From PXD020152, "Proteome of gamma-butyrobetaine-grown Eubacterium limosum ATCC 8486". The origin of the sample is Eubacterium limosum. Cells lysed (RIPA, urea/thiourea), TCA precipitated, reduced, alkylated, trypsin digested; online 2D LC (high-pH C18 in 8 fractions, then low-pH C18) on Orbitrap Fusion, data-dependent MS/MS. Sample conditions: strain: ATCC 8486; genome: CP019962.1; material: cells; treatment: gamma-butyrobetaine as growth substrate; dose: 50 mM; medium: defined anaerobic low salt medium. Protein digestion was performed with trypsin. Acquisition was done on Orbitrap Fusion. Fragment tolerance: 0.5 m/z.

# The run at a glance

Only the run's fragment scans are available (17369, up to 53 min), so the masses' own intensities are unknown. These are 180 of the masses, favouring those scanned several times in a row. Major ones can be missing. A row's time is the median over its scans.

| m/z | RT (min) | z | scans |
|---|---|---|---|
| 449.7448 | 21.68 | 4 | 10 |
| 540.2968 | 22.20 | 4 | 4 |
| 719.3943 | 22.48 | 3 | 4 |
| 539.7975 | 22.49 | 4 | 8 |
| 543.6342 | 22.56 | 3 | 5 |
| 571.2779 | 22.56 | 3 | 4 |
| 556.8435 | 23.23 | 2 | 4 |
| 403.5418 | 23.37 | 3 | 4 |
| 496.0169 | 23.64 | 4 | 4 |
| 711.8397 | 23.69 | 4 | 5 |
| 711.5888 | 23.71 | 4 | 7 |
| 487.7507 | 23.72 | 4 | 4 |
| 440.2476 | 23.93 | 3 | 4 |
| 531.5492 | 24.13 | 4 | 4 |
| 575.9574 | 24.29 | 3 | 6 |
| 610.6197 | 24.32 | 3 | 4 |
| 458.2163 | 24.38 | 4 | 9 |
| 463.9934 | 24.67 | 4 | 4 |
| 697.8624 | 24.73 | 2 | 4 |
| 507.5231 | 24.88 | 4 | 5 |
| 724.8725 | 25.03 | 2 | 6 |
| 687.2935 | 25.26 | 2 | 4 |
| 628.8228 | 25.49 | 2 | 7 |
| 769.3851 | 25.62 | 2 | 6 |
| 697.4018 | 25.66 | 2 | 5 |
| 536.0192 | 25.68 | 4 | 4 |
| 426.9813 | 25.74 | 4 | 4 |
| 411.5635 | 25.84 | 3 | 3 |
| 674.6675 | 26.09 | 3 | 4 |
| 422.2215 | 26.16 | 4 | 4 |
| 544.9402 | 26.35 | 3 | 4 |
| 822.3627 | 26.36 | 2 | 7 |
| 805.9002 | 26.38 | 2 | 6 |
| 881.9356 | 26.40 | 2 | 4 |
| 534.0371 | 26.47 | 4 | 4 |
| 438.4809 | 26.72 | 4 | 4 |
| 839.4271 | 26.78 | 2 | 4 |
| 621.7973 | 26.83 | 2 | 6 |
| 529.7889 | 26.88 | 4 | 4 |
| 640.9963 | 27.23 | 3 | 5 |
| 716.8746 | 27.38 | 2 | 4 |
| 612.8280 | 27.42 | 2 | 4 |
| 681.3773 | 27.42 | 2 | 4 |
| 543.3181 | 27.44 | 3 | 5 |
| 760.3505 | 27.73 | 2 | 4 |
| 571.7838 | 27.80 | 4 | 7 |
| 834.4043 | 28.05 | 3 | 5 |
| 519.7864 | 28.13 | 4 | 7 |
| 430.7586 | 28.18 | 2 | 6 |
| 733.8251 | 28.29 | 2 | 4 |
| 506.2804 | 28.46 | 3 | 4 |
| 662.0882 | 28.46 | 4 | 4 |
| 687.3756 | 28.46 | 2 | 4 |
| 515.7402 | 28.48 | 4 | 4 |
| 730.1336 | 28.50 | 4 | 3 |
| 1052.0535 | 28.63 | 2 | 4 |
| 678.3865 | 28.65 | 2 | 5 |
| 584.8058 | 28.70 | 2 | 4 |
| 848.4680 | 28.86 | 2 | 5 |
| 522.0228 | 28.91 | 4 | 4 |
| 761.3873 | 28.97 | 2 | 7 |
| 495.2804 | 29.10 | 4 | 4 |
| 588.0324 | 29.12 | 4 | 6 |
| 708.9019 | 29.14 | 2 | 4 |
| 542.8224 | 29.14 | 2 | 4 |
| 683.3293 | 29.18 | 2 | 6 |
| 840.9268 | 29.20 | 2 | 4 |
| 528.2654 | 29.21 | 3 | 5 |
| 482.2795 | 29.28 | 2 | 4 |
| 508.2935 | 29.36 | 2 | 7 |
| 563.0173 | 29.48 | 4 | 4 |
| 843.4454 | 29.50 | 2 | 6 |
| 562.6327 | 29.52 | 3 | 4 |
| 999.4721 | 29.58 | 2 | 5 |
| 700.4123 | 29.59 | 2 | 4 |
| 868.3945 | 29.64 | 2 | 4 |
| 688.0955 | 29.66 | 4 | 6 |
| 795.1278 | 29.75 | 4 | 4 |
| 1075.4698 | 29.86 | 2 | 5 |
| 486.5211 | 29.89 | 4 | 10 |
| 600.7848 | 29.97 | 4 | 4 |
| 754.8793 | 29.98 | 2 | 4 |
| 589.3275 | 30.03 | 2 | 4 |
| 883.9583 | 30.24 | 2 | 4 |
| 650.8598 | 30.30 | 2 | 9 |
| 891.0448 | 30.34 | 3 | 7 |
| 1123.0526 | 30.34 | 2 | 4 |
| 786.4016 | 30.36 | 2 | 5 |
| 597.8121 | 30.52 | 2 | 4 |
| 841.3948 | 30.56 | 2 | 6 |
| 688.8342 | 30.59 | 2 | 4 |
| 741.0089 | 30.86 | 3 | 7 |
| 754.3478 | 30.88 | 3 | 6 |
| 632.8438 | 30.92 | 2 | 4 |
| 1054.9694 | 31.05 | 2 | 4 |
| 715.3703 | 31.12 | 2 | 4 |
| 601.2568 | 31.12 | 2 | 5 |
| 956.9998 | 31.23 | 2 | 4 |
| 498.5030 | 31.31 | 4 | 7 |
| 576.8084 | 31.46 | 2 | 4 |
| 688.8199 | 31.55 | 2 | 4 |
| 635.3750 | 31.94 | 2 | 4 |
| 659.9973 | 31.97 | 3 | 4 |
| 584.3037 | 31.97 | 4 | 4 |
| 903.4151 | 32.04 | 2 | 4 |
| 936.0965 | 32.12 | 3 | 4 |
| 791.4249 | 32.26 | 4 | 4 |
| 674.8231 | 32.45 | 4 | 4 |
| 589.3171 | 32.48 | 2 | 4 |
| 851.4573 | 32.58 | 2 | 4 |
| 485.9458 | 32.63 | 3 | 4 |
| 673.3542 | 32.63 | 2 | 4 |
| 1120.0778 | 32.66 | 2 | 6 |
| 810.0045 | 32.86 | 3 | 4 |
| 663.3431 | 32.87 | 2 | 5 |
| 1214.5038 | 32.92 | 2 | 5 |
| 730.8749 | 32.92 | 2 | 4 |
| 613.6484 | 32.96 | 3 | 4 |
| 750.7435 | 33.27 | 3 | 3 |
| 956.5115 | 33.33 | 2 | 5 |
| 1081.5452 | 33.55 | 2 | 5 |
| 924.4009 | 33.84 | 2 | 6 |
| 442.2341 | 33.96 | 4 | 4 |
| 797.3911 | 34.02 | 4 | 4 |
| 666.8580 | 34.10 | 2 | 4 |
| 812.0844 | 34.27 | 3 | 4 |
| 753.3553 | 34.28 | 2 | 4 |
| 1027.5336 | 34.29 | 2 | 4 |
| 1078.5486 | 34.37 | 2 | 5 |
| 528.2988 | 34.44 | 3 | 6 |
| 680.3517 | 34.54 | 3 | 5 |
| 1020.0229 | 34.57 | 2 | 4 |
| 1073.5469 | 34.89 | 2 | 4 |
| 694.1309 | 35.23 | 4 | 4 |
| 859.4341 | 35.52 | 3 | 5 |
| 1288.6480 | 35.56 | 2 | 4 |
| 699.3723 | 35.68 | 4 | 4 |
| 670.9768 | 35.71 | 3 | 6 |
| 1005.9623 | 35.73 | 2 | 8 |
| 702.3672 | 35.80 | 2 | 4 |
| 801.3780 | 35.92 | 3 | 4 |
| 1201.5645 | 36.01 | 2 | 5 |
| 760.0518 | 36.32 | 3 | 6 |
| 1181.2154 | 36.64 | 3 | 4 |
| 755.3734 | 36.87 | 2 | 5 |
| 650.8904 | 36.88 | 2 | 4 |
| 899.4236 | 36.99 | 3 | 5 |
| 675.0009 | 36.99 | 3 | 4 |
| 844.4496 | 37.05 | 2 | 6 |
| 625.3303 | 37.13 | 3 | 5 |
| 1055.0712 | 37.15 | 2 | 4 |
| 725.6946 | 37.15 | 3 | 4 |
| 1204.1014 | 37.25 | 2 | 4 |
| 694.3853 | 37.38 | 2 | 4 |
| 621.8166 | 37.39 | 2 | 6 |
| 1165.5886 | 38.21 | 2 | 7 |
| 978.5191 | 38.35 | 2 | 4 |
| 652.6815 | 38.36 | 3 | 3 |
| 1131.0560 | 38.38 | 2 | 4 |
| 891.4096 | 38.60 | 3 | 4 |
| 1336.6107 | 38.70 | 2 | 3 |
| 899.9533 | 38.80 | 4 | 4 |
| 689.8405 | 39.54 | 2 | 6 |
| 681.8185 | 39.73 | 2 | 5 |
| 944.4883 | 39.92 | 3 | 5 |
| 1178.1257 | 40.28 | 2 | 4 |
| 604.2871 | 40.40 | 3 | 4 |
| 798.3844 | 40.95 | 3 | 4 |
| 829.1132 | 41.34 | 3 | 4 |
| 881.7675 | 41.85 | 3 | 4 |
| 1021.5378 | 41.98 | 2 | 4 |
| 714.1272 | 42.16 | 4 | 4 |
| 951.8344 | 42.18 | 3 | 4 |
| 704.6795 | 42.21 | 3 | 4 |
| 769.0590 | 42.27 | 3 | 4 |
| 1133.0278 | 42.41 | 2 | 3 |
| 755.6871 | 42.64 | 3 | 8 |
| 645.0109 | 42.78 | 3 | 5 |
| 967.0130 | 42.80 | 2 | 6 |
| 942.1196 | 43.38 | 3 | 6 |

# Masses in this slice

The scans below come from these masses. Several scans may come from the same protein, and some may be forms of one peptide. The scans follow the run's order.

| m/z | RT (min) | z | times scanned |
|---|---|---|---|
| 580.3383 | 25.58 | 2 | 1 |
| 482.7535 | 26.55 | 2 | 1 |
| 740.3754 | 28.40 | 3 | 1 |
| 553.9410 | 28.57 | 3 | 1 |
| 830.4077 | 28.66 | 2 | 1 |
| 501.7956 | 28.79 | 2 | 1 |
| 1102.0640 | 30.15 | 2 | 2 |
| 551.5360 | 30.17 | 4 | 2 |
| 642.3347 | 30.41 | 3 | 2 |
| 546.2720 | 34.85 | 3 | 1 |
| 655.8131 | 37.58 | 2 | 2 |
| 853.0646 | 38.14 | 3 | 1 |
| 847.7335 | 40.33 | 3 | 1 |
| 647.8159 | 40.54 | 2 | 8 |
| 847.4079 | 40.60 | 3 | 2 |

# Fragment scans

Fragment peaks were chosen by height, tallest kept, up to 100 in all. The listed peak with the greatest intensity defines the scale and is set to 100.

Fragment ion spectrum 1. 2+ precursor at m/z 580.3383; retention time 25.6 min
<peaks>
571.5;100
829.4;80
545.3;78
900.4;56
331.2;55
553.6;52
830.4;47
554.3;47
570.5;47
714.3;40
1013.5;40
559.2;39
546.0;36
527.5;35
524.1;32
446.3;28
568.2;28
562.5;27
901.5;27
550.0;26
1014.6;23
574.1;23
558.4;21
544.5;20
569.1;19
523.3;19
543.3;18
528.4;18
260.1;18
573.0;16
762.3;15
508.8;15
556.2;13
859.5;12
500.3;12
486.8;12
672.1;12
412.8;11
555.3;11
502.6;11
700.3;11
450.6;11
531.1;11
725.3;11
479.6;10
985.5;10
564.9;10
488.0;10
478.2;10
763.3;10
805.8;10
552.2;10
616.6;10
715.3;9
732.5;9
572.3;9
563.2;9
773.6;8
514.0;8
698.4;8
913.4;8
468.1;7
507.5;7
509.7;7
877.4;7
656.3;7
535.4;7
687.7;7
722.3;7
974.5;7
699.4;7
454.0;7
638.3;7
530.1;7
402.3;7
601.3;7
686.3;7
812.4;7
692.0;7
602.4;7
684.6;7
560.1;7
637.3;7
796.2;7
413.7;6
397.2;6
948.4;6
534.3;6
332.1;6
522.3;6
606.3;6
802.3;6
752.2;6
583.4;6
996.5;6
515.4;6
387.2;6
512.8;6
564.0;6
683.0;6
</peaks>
Suggested sequence: RTELTLN(+0.98)ALK - confident, 99%
Protein: V-type ATP synthase subunit E family protein (B2M23_17655, A0AAC9QWA5)
Peak identities: 260.1 is y2+ | 331.2 is y3+ | 446.3 is y4+ | 559.2 is y5+ | 387.2 is b3+ | 500.3 is b4+ | 601.3 is b5+ | 714.3 is b6+ | 829.4 is b7+ | 900.4 is b8+ | 1013.5 is b9+ | 812.4 is b7-NH3+ | 996.5 is b9-NH3+ | 985.5 is y9-H2O+ or a9+ | 571.5 is precursor-H2O++ | 560.1 is y5+ isotope | 715.3 is b6+ isotope | 830.4 is b7+ isotope | 901.5 is b8+ isotope | 1014.6 is b9+ isotope

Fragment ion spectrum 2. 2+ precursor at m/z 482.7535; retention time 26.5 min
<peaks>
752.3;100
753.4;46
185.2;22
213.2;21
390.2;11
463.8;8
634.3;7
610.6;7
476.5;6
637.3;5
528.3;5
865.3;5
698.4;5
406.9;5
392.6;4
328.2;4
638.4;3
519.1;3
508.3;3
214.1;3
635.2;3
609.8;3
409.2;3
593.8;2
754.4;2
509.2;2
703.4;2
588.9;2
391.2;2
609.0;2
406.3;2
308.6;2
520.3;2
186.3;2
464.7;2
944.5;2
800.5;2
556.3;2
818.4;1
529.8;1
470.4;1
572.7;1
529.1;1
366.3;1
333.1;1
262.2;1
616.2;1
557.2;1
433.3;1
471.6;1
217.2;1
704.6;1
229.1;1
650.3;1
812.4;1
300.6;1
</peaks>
Suggested sequence: VIDEVFDK - confident, 99%
Protein: V-type ATP synthase subunit E family protein (B2M23_17655, A0AAC9QWA5)
Peak identities: 409.2 is y3+ | 508.3 is y4+ | 637.3 is y5+ | 752.3 is y6+ | 865.3 is y7+ | 213.2 is b2+ | 328.2 is b3+ | 703.4 is b6+ | 185.2 is a2+ | 528.3 is a5+ | 753.4 is y6+ isotope

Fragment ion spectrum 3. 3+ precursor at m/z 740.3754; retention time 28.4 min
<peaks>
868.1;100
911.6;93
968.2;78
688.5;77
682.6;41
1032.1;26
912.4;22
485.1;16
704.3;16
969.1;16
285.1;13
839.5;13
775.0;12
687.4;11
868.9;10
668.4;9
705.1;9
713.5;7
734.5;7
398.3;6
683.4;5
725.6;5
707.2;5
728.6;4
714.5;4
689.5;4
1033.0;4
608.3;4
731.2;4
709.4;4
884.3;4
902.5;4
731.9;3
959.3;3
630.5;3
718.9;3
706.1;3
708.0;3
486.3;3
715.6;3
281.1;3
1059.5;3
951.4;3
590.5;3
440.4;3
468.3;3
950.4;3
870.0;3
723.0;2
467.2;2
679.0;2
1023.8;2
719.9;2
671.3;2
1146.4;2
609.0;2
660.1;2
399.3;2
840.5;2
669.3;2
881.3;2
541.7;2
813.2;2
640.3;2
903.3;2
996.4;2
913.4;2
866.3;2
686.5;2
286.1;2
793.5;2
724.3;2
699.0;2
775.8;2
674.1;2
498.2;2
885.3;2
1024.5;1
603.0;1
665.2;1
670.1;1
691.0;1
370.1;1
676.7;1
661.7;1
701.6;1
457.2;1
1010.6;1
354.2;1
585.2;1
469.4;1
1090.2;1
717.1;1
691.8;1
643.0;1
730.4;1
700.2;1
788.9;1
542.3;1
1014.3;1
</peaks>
Suggested sequence: GVQISGEAAAGVVAERPEM(+15.99)FGK - confident, 99%
Protein: Permease (B2M23_17650, A0A0U3FW37)
Peak identities: 668.4 is y12++ | 704.3 is y13++ | 775.0 is y15++ | 839.5 is y16++ | 868.1 is y17++ | 911.6 is y18++ | 968.2 is y19++ | 1032.1 is y20++ | 688.5 is y20+++ | 285.1 is b3+ | 398.3 is b4+ | 485.1 is b5+ | 671.3 is b7+ | 884.3 is b10+ | 467.2 is b5-H2O+ | 468.3 is b5-NH3+ | 399.3 is b4+ isotope | 486.3 is b5+ isotope | 885.3 is b10+ isotope

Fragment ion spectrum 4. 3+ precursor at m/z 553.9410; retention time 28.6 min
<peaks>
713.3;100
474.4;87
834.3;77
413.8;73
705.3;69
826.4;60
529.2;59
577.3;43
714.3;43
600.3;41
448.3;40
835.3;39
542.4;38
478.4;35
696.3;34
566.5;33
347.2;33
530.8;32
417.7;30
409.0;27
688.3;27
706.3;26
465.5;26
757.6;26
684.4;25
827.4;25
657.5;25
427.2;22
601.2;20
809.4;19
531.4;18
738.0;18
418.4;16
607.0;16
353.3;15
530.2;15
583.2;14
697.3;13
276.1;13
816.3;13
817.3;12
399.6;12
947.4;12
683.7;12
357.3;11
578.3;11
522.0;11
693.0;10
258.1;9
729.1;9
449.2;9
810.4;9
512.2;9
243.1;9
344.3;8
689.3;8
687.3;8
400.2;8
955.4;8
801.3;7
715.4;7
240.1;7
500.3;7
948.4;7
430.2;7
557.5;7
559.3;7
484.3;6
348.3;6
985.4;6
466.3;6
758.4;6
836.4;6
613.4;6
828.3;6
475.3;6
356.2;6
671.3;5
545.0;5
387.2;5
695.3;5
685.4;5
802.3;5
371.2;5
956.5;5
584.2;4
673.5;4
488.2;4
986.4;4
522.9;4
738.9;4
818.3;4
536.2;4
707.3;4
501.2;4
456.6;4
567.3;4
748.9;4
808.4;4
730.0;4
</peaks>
Suggested sequence: ANEDVALIEQETAEK - confident, 99%
Protein: V-type ATP synthase subunit E family protein (B2M23_17655, A0AAC9QWA5)
Peak identities: 276.1 is y2+ | 347.2 is y3+ | 448.3 is y4+ | 577.3 is y5+ | 705.3 is y6+ | 353.3 is y6++ | 834.3 is y7+ | 417.7 is y7++ | 947.4 is y8+ | 474.4 is y8++ | 530.8 is y9++ | 566.5 is y10++ | 738.0 is y13++ | 529.2 is b5+ | 600.3 is b6+ | 713.3 is b7+ | 357.3 is b7++ | 826.4 is b8+ | 413.8 is b8++ | 955.4 is b9+ | 478.4 is b9++ | 542.4 is b10++ | 657.5 is b12++ | 693.0 is b13++ | 757.6 is b14++ | 258.1 is y2-H2O+ | 559.3 is y5-H2O+ | 687.3 is y6-H2O+ | 688.3 is y6-NH3+ | 816.3 is y7-H2O+ | 512.2 is b5-NH3+ | 583.2 is b6-NH3+ | 695.3 is b7-H2O+ | 808.4 is b8-H2O+ | 607.0 is b11++ or y11-H2O++ | 449.2 is y4+ isotope | 530.2 is b5+ isotope | 578.3 is y5+ isotope | 584.2 is b6-NH3+ isotope | 601.2 is b6+ isotope | 689.3 is y6-NH3+ isotope | 706.3 is y6+ isotope | 714.3 is b7+ isotope | 827.4 is b8+ isotope | 835.3 is y7+ isotope | 948.4 is y8+ isotope | 956.5 is b9+ isotope

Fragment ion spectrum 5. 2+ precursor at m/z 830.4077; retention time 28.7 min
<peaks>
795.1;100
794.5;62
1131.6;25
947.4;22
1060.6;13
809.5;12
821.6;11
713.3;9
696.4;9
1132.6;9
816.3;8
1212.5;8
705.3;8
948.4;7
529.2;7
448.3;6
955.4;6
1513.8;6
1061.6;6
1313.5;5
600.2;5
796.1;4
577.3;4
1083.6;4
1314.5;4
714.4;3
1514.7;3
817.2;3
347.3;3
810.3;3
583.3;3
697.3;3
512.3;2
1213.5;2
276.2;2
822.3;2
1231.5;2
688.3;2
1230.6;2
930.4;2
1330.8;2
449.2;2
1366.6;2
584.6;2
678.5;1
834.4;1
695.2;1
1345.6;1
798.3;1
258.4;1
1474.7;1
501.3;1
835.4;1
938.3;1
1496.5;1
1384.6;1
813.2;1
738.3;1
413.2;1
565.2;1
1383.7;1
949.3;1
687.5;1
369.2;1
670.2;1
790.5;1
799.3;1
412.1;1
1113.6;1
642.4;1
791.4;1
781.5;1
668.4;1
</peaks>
The same neutral mass as scan 4, at another charge and at about the same time. Recurring here: that scan's b7+, b9+, y2+, y3+, y4+, y5+, y6+ and y8+.
Suggested sequence: ANEDVALIEQETAEK - confident, 99%
Protein: V-type ATP synthase subunit E family protein (B2M23_17655, A0AAC9QWA5)
Peak identities: 276.2 is y2+ | 347.3 is y3+ | 448.3 is y4+ | 577.3 is y5+ | 705.3 is y6+ | 947.4 is y8+ | 1060.6 is y9+ | 1131.6 is y10+ | 795.1 is y14++ | 529.2 is b5+ | 600.2 is b6+ | 713.3 is b7+ | 955.4 is b9+ | 1083.6 is b10+ | 1212.5 is b11+ | 1313.5 is b12+ | 1513.8 is b14+ | 816.3 is y7-H2O+ | 512.3 is b5-NH3+ | 583.3 is b6-NH3+ | 696.4 is b7-NH3+ | 809.5 is b8-NH3+ | 821.6 is precursor-H2O++ | 449.2 is y4+ isotope | 697.3 is b7-NH3+ isotope | 714.4 is b7+ isotope | 810.3 is b8-NH3+ isotope | 948.4 is y8+ isotope | 1061.6 is y9+ isotope | 1132.6 is y10+ isotope | 1213.5 is b11+ isotope | 1314.5 is b12+ isotope | 1514.7 is b14+ isotope

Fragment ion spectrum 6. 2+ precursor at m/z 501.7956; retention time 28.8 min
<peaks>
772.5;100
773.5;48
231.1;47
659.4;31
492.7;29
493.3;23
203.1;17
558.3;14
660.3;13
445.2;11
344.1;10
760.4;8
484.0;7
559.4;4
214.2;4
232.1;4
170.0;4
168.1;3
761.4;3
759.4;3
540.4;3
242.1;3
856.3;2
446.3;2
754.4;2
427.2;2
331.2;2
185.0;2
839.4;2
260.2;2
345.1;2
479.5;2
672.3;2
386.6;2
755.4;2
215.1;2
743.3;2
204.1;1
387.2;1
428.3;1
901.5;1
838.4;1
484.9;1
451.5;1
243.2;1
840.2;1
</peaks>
Against scan 1, this peptide measures about 157.09 Da lighter. Shared peaks include that scan's y2+ and y3+. Shifted by that mass: that scan's b7+ to 672.3 (b6+ here), b9+ to 856.3 (b8+ here).
Suggested sequence: TELTLNALK - confident, 99%
Protein: V-type ATP synthase subunit E family protein (B2M23_17655, A0AAC9QWA5)
Peak identities: 260.2 is y2+ | 331.2 is y3+ | 659.4 is y6+ | 772.5 is y7+ | 231.1 is b2+ | 344.1 is b3+ | 672.3 is b6+ | 856.3 is b8+ | 242.1 is y2-H2O+ | 754.4 is y7-H2O+ | 203.1 is a2+ | 445.2 is y4+ or b4+ | 558.3 is y5+ or b5+ | 492.7 is precursor-H2O++ | 660.3 is y6+ isotope | 773.5 is y7+ isotope

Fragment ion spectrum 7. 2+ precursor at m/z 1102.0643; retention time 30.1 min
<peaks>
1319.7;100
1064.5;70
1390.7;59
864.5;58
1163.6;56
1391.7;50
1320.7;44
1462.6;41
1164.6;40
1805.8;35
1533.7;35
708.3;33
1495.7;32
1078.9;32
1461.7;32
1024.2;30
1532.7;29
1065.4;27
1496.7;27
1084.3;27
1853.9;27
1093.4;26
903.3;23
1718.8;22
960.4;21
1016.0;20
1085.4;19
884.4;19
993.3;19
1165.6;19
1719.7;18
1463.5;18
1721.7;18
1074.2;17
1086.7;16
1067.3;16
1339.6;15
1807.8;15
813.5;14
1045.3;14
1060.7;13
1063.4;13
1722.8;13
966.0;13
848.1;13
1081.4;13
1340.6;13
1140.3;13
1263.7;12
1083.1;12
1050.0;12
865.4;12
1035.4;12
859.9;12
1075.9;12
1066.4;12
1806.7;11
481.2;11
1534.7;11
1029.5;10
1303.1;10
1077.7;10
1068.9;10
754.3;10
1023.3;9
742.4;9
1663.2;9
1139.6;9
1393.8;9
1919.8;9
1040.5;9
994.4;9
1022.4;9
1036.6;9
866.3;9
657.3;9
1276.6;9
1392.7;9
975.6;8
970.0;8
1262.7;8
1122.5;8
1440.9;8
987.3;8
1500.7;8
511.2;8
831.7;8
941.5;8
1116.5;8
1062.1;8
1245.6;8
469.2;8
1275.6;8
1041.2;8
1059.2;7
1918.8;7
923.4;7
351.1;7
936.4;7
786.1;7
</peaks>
Compared with scan 3, the neutral mass is about 15.99 Da lighter. Shared peaks include scan 3's b10+. Moved by the same mass, divided by the ion's charge: scan 3's y16++ to 831.7, y17++ to 859.9, y20++ to 1024.2.
Suggested sequence: GVQISGEAAAGVVAERPEMFGK - confident, 99%
Protein: Permease (B2M23_17650, A0A0U3FW37)
Peak identities: 351.1 is y3+ | 708.3 is y6+ | 864.5 is y7+ | 993.3 is y8+ | 1064.5 is y9+ | 1163.6 is y10+ | 1262.7 is y11+ | 1319.7 is y12+ | 1390.7 is y13+ | 1461.7 is y14+ | 1532.7 is y15+ | 831.7 is y16++ | 1718.8 is y17+ | 859.9 is y17++ | 1805.8 is y18+ | 1024.2 is y20++ | 742.4 is b8+ | 813.5 is b9+ | 884.4 is b10+ | 941.5 is b11+ | 1040.5 is b12+ | 1139.6 is b13+ | 1339.6 is b15+ | 1495.7 is b16+ | 1721.7 is b18+ | 1245.6 is y11-NH3+ | 923.4 is b11-H2O+ | 1022.4 is b12-H2O+ | 1122.5 is b13-NH3+ | 865.4 is y7+ isotope | 994.4 is y8+ isotope | 1065.4 is y9+ isotope | 1164.6 is y10+ isotope | 1320.7 is y12+ isotope | 1340.6 is b15+ isotope | 1391.7 is y13+ isotope | 1496.7 is b16+ isotope | 1533.7 is y15+ isotope | 1719.7 is y17+ isotope | 1722.8 is b18+ isotope | 1806.7 is y18+ isotope

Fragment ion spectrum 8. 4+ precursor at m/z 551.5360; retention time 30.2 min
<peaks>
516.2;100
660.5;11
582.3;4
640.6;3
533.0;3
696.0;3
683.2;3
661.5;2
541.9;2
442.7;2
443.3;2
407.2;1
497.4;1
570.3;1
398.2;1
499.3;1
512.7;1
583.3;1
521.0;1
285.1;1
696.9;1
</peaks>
Against scan 3, the neutral mass is about 15.99 Da lighter. Moved by the same mass, divided by the ion's charge: scan 3's y12++ to 660.5, y13++ to 696.0, y20+++ to 683.2.
Suggested sequence: GVQISGEAAAGVVAERPEMFGK - fairly confident, 90%
Protein: Permease (B2M23_17650, A0A0U3FW37)
Peak identities: 533.0 is y9++ | 582.3 is y10++ | 660.5 is y12++ | 696.0 is y13++ | 640.6 is y19+++ | 683.2 is y20+++

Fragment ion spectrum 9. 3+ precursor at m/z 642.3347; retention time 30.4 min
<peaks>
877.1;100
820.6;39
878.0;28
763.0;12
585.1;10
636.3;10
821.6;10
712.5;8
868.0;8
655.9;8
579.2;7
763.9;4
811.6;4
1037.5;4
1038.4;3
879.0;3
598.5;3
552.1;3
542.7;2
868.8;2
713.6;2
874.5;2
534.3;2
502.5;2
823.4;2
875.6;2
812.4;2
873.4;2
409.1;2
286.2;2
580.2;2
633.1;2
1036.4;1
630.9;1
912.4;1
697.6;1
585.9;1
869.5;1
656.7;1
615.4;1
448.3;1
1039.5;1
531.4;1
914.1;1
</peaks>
Suggested sequence: TALDTLDESRYEALVTK - confident, 99%
Protein: V-type ATP synthase subunit E family protein (B2M23_17655, A0AAC9QWA5)
Peak identities: 598.5 is y10++ | 655.9 is y11++ | 712.5 is y12++ | 763.0 is y13++ | 820.6 is y14++ | 877.1 is y15++ | 585.1 is y15+++ | 552.1 is b10++ | 811.6 is y14-H2O++ | 868.0 is y15-H2O++ | 542.7 is b10-H2O++ | 636.3 is precursor-H2O+++

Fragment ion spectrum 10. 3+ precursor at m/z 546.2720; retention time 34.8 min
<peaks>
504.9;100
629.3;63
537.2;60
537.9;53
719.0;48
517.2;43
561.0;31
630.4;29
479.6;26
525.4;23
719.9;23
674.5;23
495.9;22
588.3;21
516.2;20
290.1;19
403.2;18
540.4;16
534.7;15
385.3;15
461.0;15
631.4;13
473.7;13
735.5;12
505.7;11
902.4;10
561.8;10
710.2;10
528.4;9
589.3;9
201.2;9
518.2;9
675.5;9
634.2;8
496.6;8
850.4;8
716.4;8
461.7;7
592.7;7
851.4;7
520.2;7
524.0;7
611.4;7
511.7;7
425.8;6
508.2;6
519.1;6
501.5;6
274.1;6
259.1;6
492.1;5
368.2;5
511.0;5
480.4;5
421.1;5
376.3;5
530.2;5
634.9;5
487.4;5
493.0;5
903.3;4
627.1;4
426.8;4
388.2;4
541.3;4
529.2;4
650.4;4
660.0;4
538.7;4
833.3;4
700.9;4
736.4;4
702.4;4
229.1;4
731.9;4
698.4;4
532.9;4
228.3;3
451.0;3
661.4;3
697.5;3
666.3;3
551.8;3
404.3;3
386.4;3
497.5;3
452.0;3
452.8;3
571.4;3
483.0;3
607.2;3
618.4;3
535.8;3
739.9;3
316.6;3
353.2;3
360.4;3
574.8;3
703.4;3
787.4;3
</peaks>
Suggested sequence: ISPSMLSADFANLDR - confident, 99%
Protein: Ribulose-phosphate 3-epimerase (rpe, A0AAC9QS97)
Peak identities: 290.1 is y2+ | 403.2 is y3+ | 517.2 is y4+ | 588.3 is y5+ | 735.5 is y6+ | 850.4 is y7+ | 504.9 is y9++ | 719.0 is y13++ | 201.2 is b2+ | 516.2 is b5+ | 629.3 is b6+ | 716.4 is b7+ | 787.4 is b8+ | 902.4 is b9+ | 525.4 is b10++ | 561.0 is b11++ | 674.5 is b13++ | 495.9 is y9-H2O++ | 540.4 is precursor-H2O+++ | 404.3 is y3+ isotope | 518.2 is y4+ isotope | 589.3 is y5+ isotope | 630.4 is b6+ isotope | 736.4 is y6+ isotope | 903.3 is b9+ isotope

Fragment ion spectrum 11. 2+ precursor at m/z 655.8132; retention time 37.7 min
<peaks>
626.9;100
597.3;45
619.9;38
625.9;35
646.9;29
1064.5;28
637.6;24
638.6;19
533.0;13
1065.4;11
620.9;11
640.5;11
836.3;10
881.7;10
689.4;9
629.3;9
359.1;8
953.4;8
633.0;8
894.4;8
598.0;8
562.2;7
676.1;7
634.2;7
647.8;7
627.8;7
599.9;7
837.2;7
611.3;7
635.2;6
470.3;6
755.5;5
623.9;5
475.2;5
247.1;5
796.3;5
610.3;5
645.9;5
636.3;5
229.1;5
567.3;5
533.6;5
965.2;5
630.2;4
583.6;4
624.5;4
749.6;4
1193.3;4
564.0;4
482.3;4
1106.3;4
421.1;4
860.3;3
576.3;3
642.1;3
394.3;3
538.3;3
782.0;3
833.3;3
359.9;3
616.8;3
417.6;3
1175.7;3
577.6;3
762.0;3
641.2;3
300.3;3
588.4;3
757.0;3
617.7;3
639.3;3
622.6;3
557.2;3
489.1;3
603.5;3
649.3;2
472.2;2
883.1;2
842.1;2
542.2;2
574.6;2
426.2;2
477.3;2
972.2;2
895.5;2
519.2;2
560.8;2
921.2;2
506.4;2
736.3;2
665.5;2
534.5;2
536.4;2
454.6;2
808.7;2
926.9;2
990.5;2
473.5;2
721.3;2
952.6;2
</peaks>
Suggested sequence: EVAEM(+15.99)LFEVEV - fairly confident, 90%
Protein: V-type ATP synthase subunit E family protein (B2M23_17655, A0AAC9QWA5)
Peak identities: 247.1 is y2+ | 475.2 is y4+ | 576.3 is b5+ | 689.4 is b6+ | 836.3 is b7+ | 1064.5 is b9+ | 646.9 is precursor-H2O++ | 837.2 is b7+ isotope | 1065.4 is b9+ isotope

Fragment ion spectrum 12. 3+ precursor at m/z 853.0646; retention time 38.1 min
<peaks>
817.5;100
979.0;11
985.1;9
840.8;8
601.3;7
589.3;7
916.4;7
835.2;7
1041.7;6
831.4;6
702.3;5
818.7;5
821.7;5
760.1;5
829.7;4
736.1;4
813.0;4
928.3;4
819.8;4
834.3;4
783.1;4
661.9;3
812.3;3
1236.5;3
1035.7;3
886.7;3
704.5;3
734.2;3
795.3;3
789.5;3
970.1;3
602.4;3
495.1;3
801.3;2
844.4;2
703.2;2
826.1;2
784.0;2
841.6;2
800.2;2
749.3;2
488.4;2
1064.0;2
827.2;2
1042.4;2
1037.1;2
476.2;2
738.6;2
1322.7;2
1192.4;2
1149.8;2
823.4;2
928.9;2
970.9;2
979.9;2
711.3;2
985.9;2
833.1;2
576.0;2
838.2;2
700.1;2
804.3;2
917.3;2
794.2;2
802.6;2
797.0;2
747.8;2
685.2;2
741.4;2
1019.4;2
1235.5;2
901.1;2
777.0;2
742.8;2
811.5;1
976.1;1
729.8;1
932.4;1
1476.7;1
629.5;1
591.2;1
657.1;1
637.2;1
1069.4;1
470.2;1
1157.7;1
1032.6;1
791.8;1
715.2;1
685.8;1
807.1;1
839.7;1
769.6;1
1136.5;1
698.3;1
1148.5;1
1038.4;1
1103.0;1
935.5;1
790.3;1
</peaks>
Suggested sequence: SGVMLIGEM(+15.99)SDVN(+0.98)GSFDVLIDDAR - fairly confident, 95%
Protein: V-type ATP synthase subunit E family protein (B2M23_17655, A0AAC9QWA5)
Peak identities: 476.2 is y4+ | 589.3 is y5+ | 702.3 is y6+ | 801.3 is y7+ | 661.9 is y12++ | 979.0 is y18++ | 1035.7 is y19++ | 488.4 is b5+ | 601.3 is b6+ | 704.5 is b14++ | 928.3 is b18++ | 985.1 is b19++ | 1041.7 is b20++ | 602.4 is b6+ isotope | 703.2 is y6+ isotope

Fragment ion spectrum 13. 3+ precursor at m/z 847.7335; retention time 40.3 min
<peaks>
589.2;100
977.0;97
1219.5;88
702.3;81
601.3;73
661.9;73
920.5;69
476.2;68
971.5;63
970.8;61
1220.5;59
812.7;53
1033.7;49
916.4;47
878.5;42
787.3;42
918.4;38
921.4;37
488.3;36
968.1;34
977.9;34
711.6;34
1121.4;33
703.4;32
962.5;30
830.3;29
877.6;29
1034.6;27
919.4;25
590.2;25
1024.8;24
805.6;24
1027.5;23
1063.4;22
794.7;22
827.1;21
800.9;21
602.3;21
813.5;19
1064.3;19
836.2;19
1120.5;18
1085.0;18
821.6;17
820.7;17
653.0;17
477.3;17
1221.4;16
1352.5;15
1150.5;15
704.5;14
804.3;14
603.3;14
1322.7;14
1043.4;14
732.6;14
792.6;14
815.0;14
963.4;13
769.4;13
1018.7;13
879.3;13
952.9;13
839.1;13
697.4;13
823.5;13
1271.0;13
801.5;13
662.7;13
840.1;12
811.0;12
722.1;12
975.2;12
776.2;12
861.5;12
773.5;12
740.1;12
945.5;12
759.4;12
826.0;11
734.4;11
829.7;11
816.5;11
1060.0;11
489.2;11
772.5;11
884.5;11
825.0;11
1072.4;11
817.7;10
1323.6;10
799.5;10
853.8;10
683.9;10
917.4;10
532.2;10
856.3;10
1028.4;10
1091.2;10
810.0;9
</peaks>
Compared with scan 12, this peptide measures about 15.99 Da lighter. Shared peaks include scan 12's b5+, b6+, y4+, y5+, y6+, y7+ and y12++. Shifted by that mass, divided by the ion's charge: scan 12's b18++ to 920.5, b19++ to 977.0, b20++ to 1033.7, y18++ to 970.8, y19++ to 1027.5.
Suggested sequence: SGVMLIGEMSDVN(+0.98)GSFDVLIDDAR - fairly confident, 95%
Protein: V-type ATP synthase subunit E family protein (B2M23_17655, A0AAC9QWA5)
Peak identities: 476.2 is y4+ | 589.2 is y5+ | 702.3 is y6+ | 801.5 is y7+ | 916.4 is y8+ | 1063.4 is y9+ | 1150.5 is y10+ | 1322.7 is y12+ | 661.9 is y12++ | 711.6 is y13++ | 812.7 is y15++ | 970.8 is y18++ | 1027.5 is y19++ | 488.3 is b5+ | 601.3 is b6+ | 787.3 is b8+ | 918.4 is b9+ | 1120.5 is b11+ | 1219.5 is b12+ | 920.5 is b18++ | 977.0 is b19++ | 1033.7 is b20++ | 1091.2 is b21++ | 968.1 is b19-H2O++ | 769.4 is b8-H2O+ or y14++ | 477.3 is y4+ isotope | 489.2 is b5+ isotope | 590.2 is y5+ isotope | 602.3 is b6+ isotope | 703.4 is y6+ isotope | 917.4 is y8+ isotope | 919.4 is b9+ isotope | 1064.3 is y9+ isotope | 1220.5 is b12+ isotope | 1323.6 is y12+ isotope

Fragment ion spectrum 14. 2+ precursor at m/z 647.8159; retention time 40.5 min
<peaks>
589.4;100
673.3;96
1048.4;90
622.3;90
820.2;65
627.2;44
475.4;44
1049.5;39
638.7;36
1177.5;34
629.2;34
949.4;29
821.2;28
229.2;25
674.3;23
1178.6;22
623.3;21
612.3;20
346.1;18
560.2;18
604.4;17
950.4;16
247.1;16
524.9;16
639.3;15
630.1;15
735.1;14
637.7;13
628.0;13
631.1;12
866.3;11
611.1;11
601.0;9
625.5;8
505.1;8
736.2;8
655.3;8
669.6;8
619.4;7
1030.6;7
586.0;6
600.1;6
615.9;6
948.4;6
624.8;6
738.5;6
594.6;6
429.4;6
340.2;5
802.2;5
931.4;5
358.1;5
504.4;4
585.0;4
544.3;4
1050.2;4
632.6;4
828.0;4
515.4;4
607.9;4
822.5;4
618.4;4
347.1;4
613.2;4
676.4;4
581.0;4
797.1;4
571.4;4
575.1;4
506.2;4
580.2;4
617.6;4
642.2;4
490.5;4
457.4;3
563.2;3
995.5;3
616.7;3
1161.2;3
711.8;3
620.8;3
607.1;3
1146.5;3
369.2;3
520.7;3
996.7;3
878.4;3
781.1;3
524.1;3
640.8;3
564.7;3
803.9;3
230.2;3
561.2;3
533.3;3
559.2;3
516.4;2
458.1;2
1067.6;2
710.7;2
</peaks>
Against scan 11, this peptide measures about 15.99 Da lighter. The peaks in common include scan 11's y2+. Moved by the same mass: scan 11's b5+ to 560.2, b6+ to 673.3, b7+ to 820.2, b9+ to 1048.4.
Suggested sequence: EVAEMLFEVEV - confident, 99%
Protein: V-type ATP synthase subunit E family protein (B2M23_17655, A0AAC9QWA5)
Peak identities: 247.1 is y2+ | 346.1 is y3+ | 622.3 is y5+ | 866.3 is y7+ | 995.5 is y8+ | 229.2 is b2+ | 560.2 is b5+ | 673.3 is b6+ | 820.2 is b7+ | 949.4 is b8+ | 1048.4 is b9+ | 1177.5 is b10+ | 655.3 is b6-H2O+ | 931.4 is b8-H2O+ | 638.7 is precursor-H2O++ | 561.2 is b5+ isotope | 623.3 is y5+ isotope | 674.3 is b6+ isotope | 821.2 is b7+ isotope | 950.4 is b8+ isotope | 1049.5 is b9+ isotope | 1178.6 is b10+ isotope

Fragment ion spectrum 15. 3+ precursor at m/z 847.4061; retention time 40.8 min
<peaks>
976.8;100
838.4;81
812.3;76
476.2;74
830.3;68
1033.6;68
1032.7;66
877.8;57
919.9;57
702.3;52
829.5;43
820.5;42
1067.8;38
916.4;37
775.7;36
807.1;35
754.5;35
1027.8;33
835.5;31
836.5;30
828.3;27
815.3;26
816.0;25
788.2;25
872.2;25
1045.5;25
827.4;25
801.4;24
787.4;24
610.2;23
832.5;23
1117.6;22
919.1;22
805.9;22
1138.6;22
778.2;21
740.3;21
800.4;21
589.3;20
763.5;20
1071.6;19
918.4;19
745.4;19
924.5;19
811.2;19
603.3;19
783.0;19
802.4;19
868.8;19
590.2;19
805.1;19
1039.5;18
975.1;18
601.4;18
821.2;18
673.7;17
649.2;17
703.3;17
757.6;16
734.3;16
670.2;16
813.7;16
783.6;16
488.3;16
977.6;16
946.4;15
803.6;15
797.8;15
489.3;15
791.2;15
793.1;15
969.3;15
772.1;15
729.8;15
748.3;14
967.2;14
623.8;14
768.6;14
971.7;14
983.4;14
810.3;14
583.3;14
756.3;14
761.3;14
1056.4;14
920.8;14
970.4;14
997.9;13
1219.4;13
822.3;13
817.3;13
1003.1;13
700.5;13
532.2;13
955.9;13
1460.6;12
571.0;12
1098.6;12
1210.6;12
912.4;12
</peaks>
Against scan 13, this peptide measures about 0.98 Da lighter. Recurring here: scan 13's b12+, b19++, y4+, y5+, y6+, y7+, y8+ and y15++.
Suggested sequence: SGVMLIGEMSDVNGSFDVLIDDAR - confident, 99%
Protein: V-type ATP synthase subunit E family protein (B2M23_17655, A0AAC9QWA5)
Peak identities: 476.2 is y4+ | 589.3 is y5+ | 702.3 is y6+ | 801.4 is y7+ | 916.4 is y8+ | 768.6 is y14++ | 812.3 is y15++ | 877.8 is y16++ | 488.3 is b5+ | 787.4 is b8+ | 918.4 is b9+ | 1219.4 is b12+ | 610.2 is b12++ | 919.9 is b18++ | 976.8 is b19++ | 1032.7 is b20++ | 1045.5 is y9-H2O+ | 583.3 is b6-H2O+ | 601.4 is b6+ or b12-H2O++ | 703.3 is y6+ isotope

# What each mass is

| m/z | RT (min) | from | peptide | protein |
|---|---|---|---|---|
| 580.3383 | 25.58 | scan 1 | RTELTLN(+0.98)ALK | V-type ATP synthase subunit E family protein (A0AAC9QWA5) |
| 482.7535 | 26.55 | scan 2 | VIDEVFDK | V-type ATP synthase subunit E family protein (A0AAC9QWA5) |
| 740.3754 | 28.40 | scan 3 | GVQISGEAAAGVVAERPEM(+15.99)FGK | Permease (A0A0U3FW37) |
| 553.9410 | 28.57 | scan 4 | ANEDVALIEQETAEK | V-type ATP synthase subunit E family protein (A0AAC9QWA5) |
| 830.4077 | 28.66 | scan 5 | ANEDVALIEQETAEK | V-type ATP synthase subunit E family protein (A0AAC9QWA5) |
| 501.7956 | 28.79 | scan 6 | TELTLNALK | V-type ATP synthase subunit E family protein (A0AAC9QWA5) |
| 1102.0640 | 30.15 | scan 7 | GVQISGEAAAGVVAERPEMFGK | Permease (A0A0U3FW37) |
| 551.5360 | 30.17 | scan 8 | GVQISGEAAAGVVAERPEMFGK | Permease (A0A0U3FW37) |
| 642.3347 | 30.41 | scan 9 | TALDTLDESRYEALVTK | V-type ATP synthase subunit E family protein (A0AAC9QWA5) |
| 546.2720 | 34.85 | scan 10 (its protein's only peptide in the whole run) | ISPSMLSADFANLDR | rpe (rests on one peptide) |
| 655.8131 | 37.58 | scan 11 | EVAEM(+15.99)LFEVEV | V-type ATP synthase subunit E family protein (A0AAC9QWA5) |
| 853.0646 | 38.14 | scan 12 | SGVMLIGEM(+15.99)SDVN(+0.98)GSFDVLIDDAR | V-type ATP synthase subunit E family protein (A0AAC9QWA5) |
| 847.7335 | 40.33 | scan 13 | SGVMLIGEMSDVN(+0.98)GSFDVLIDDAR | V-type ATP synthase subunit E family protein (A0AAC9QWA5) |
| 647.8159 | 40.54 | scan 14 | EVAEMLFEVEV | V-type ATP synthase subunit E family protein (A0AAC9QWA5) |
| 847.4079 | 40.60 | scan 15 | SGVMLIGEMSDVNGSFDVLIDDAR | V-type ATP synthase subunit E family protein (A0AAC9QWA5) |

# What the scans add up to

- Scans 1, 2, 4, 5, 6, 9, 11, 12, 13, 14 and 15: 7 peptides of V-type ATP synthase subunit E family protein (B2M23_17655, A0AAC9QWA5). These scans cover residues 14-28, 39-48, 81-88, 91-107, 162-185 and 191-201 of its 201 residues.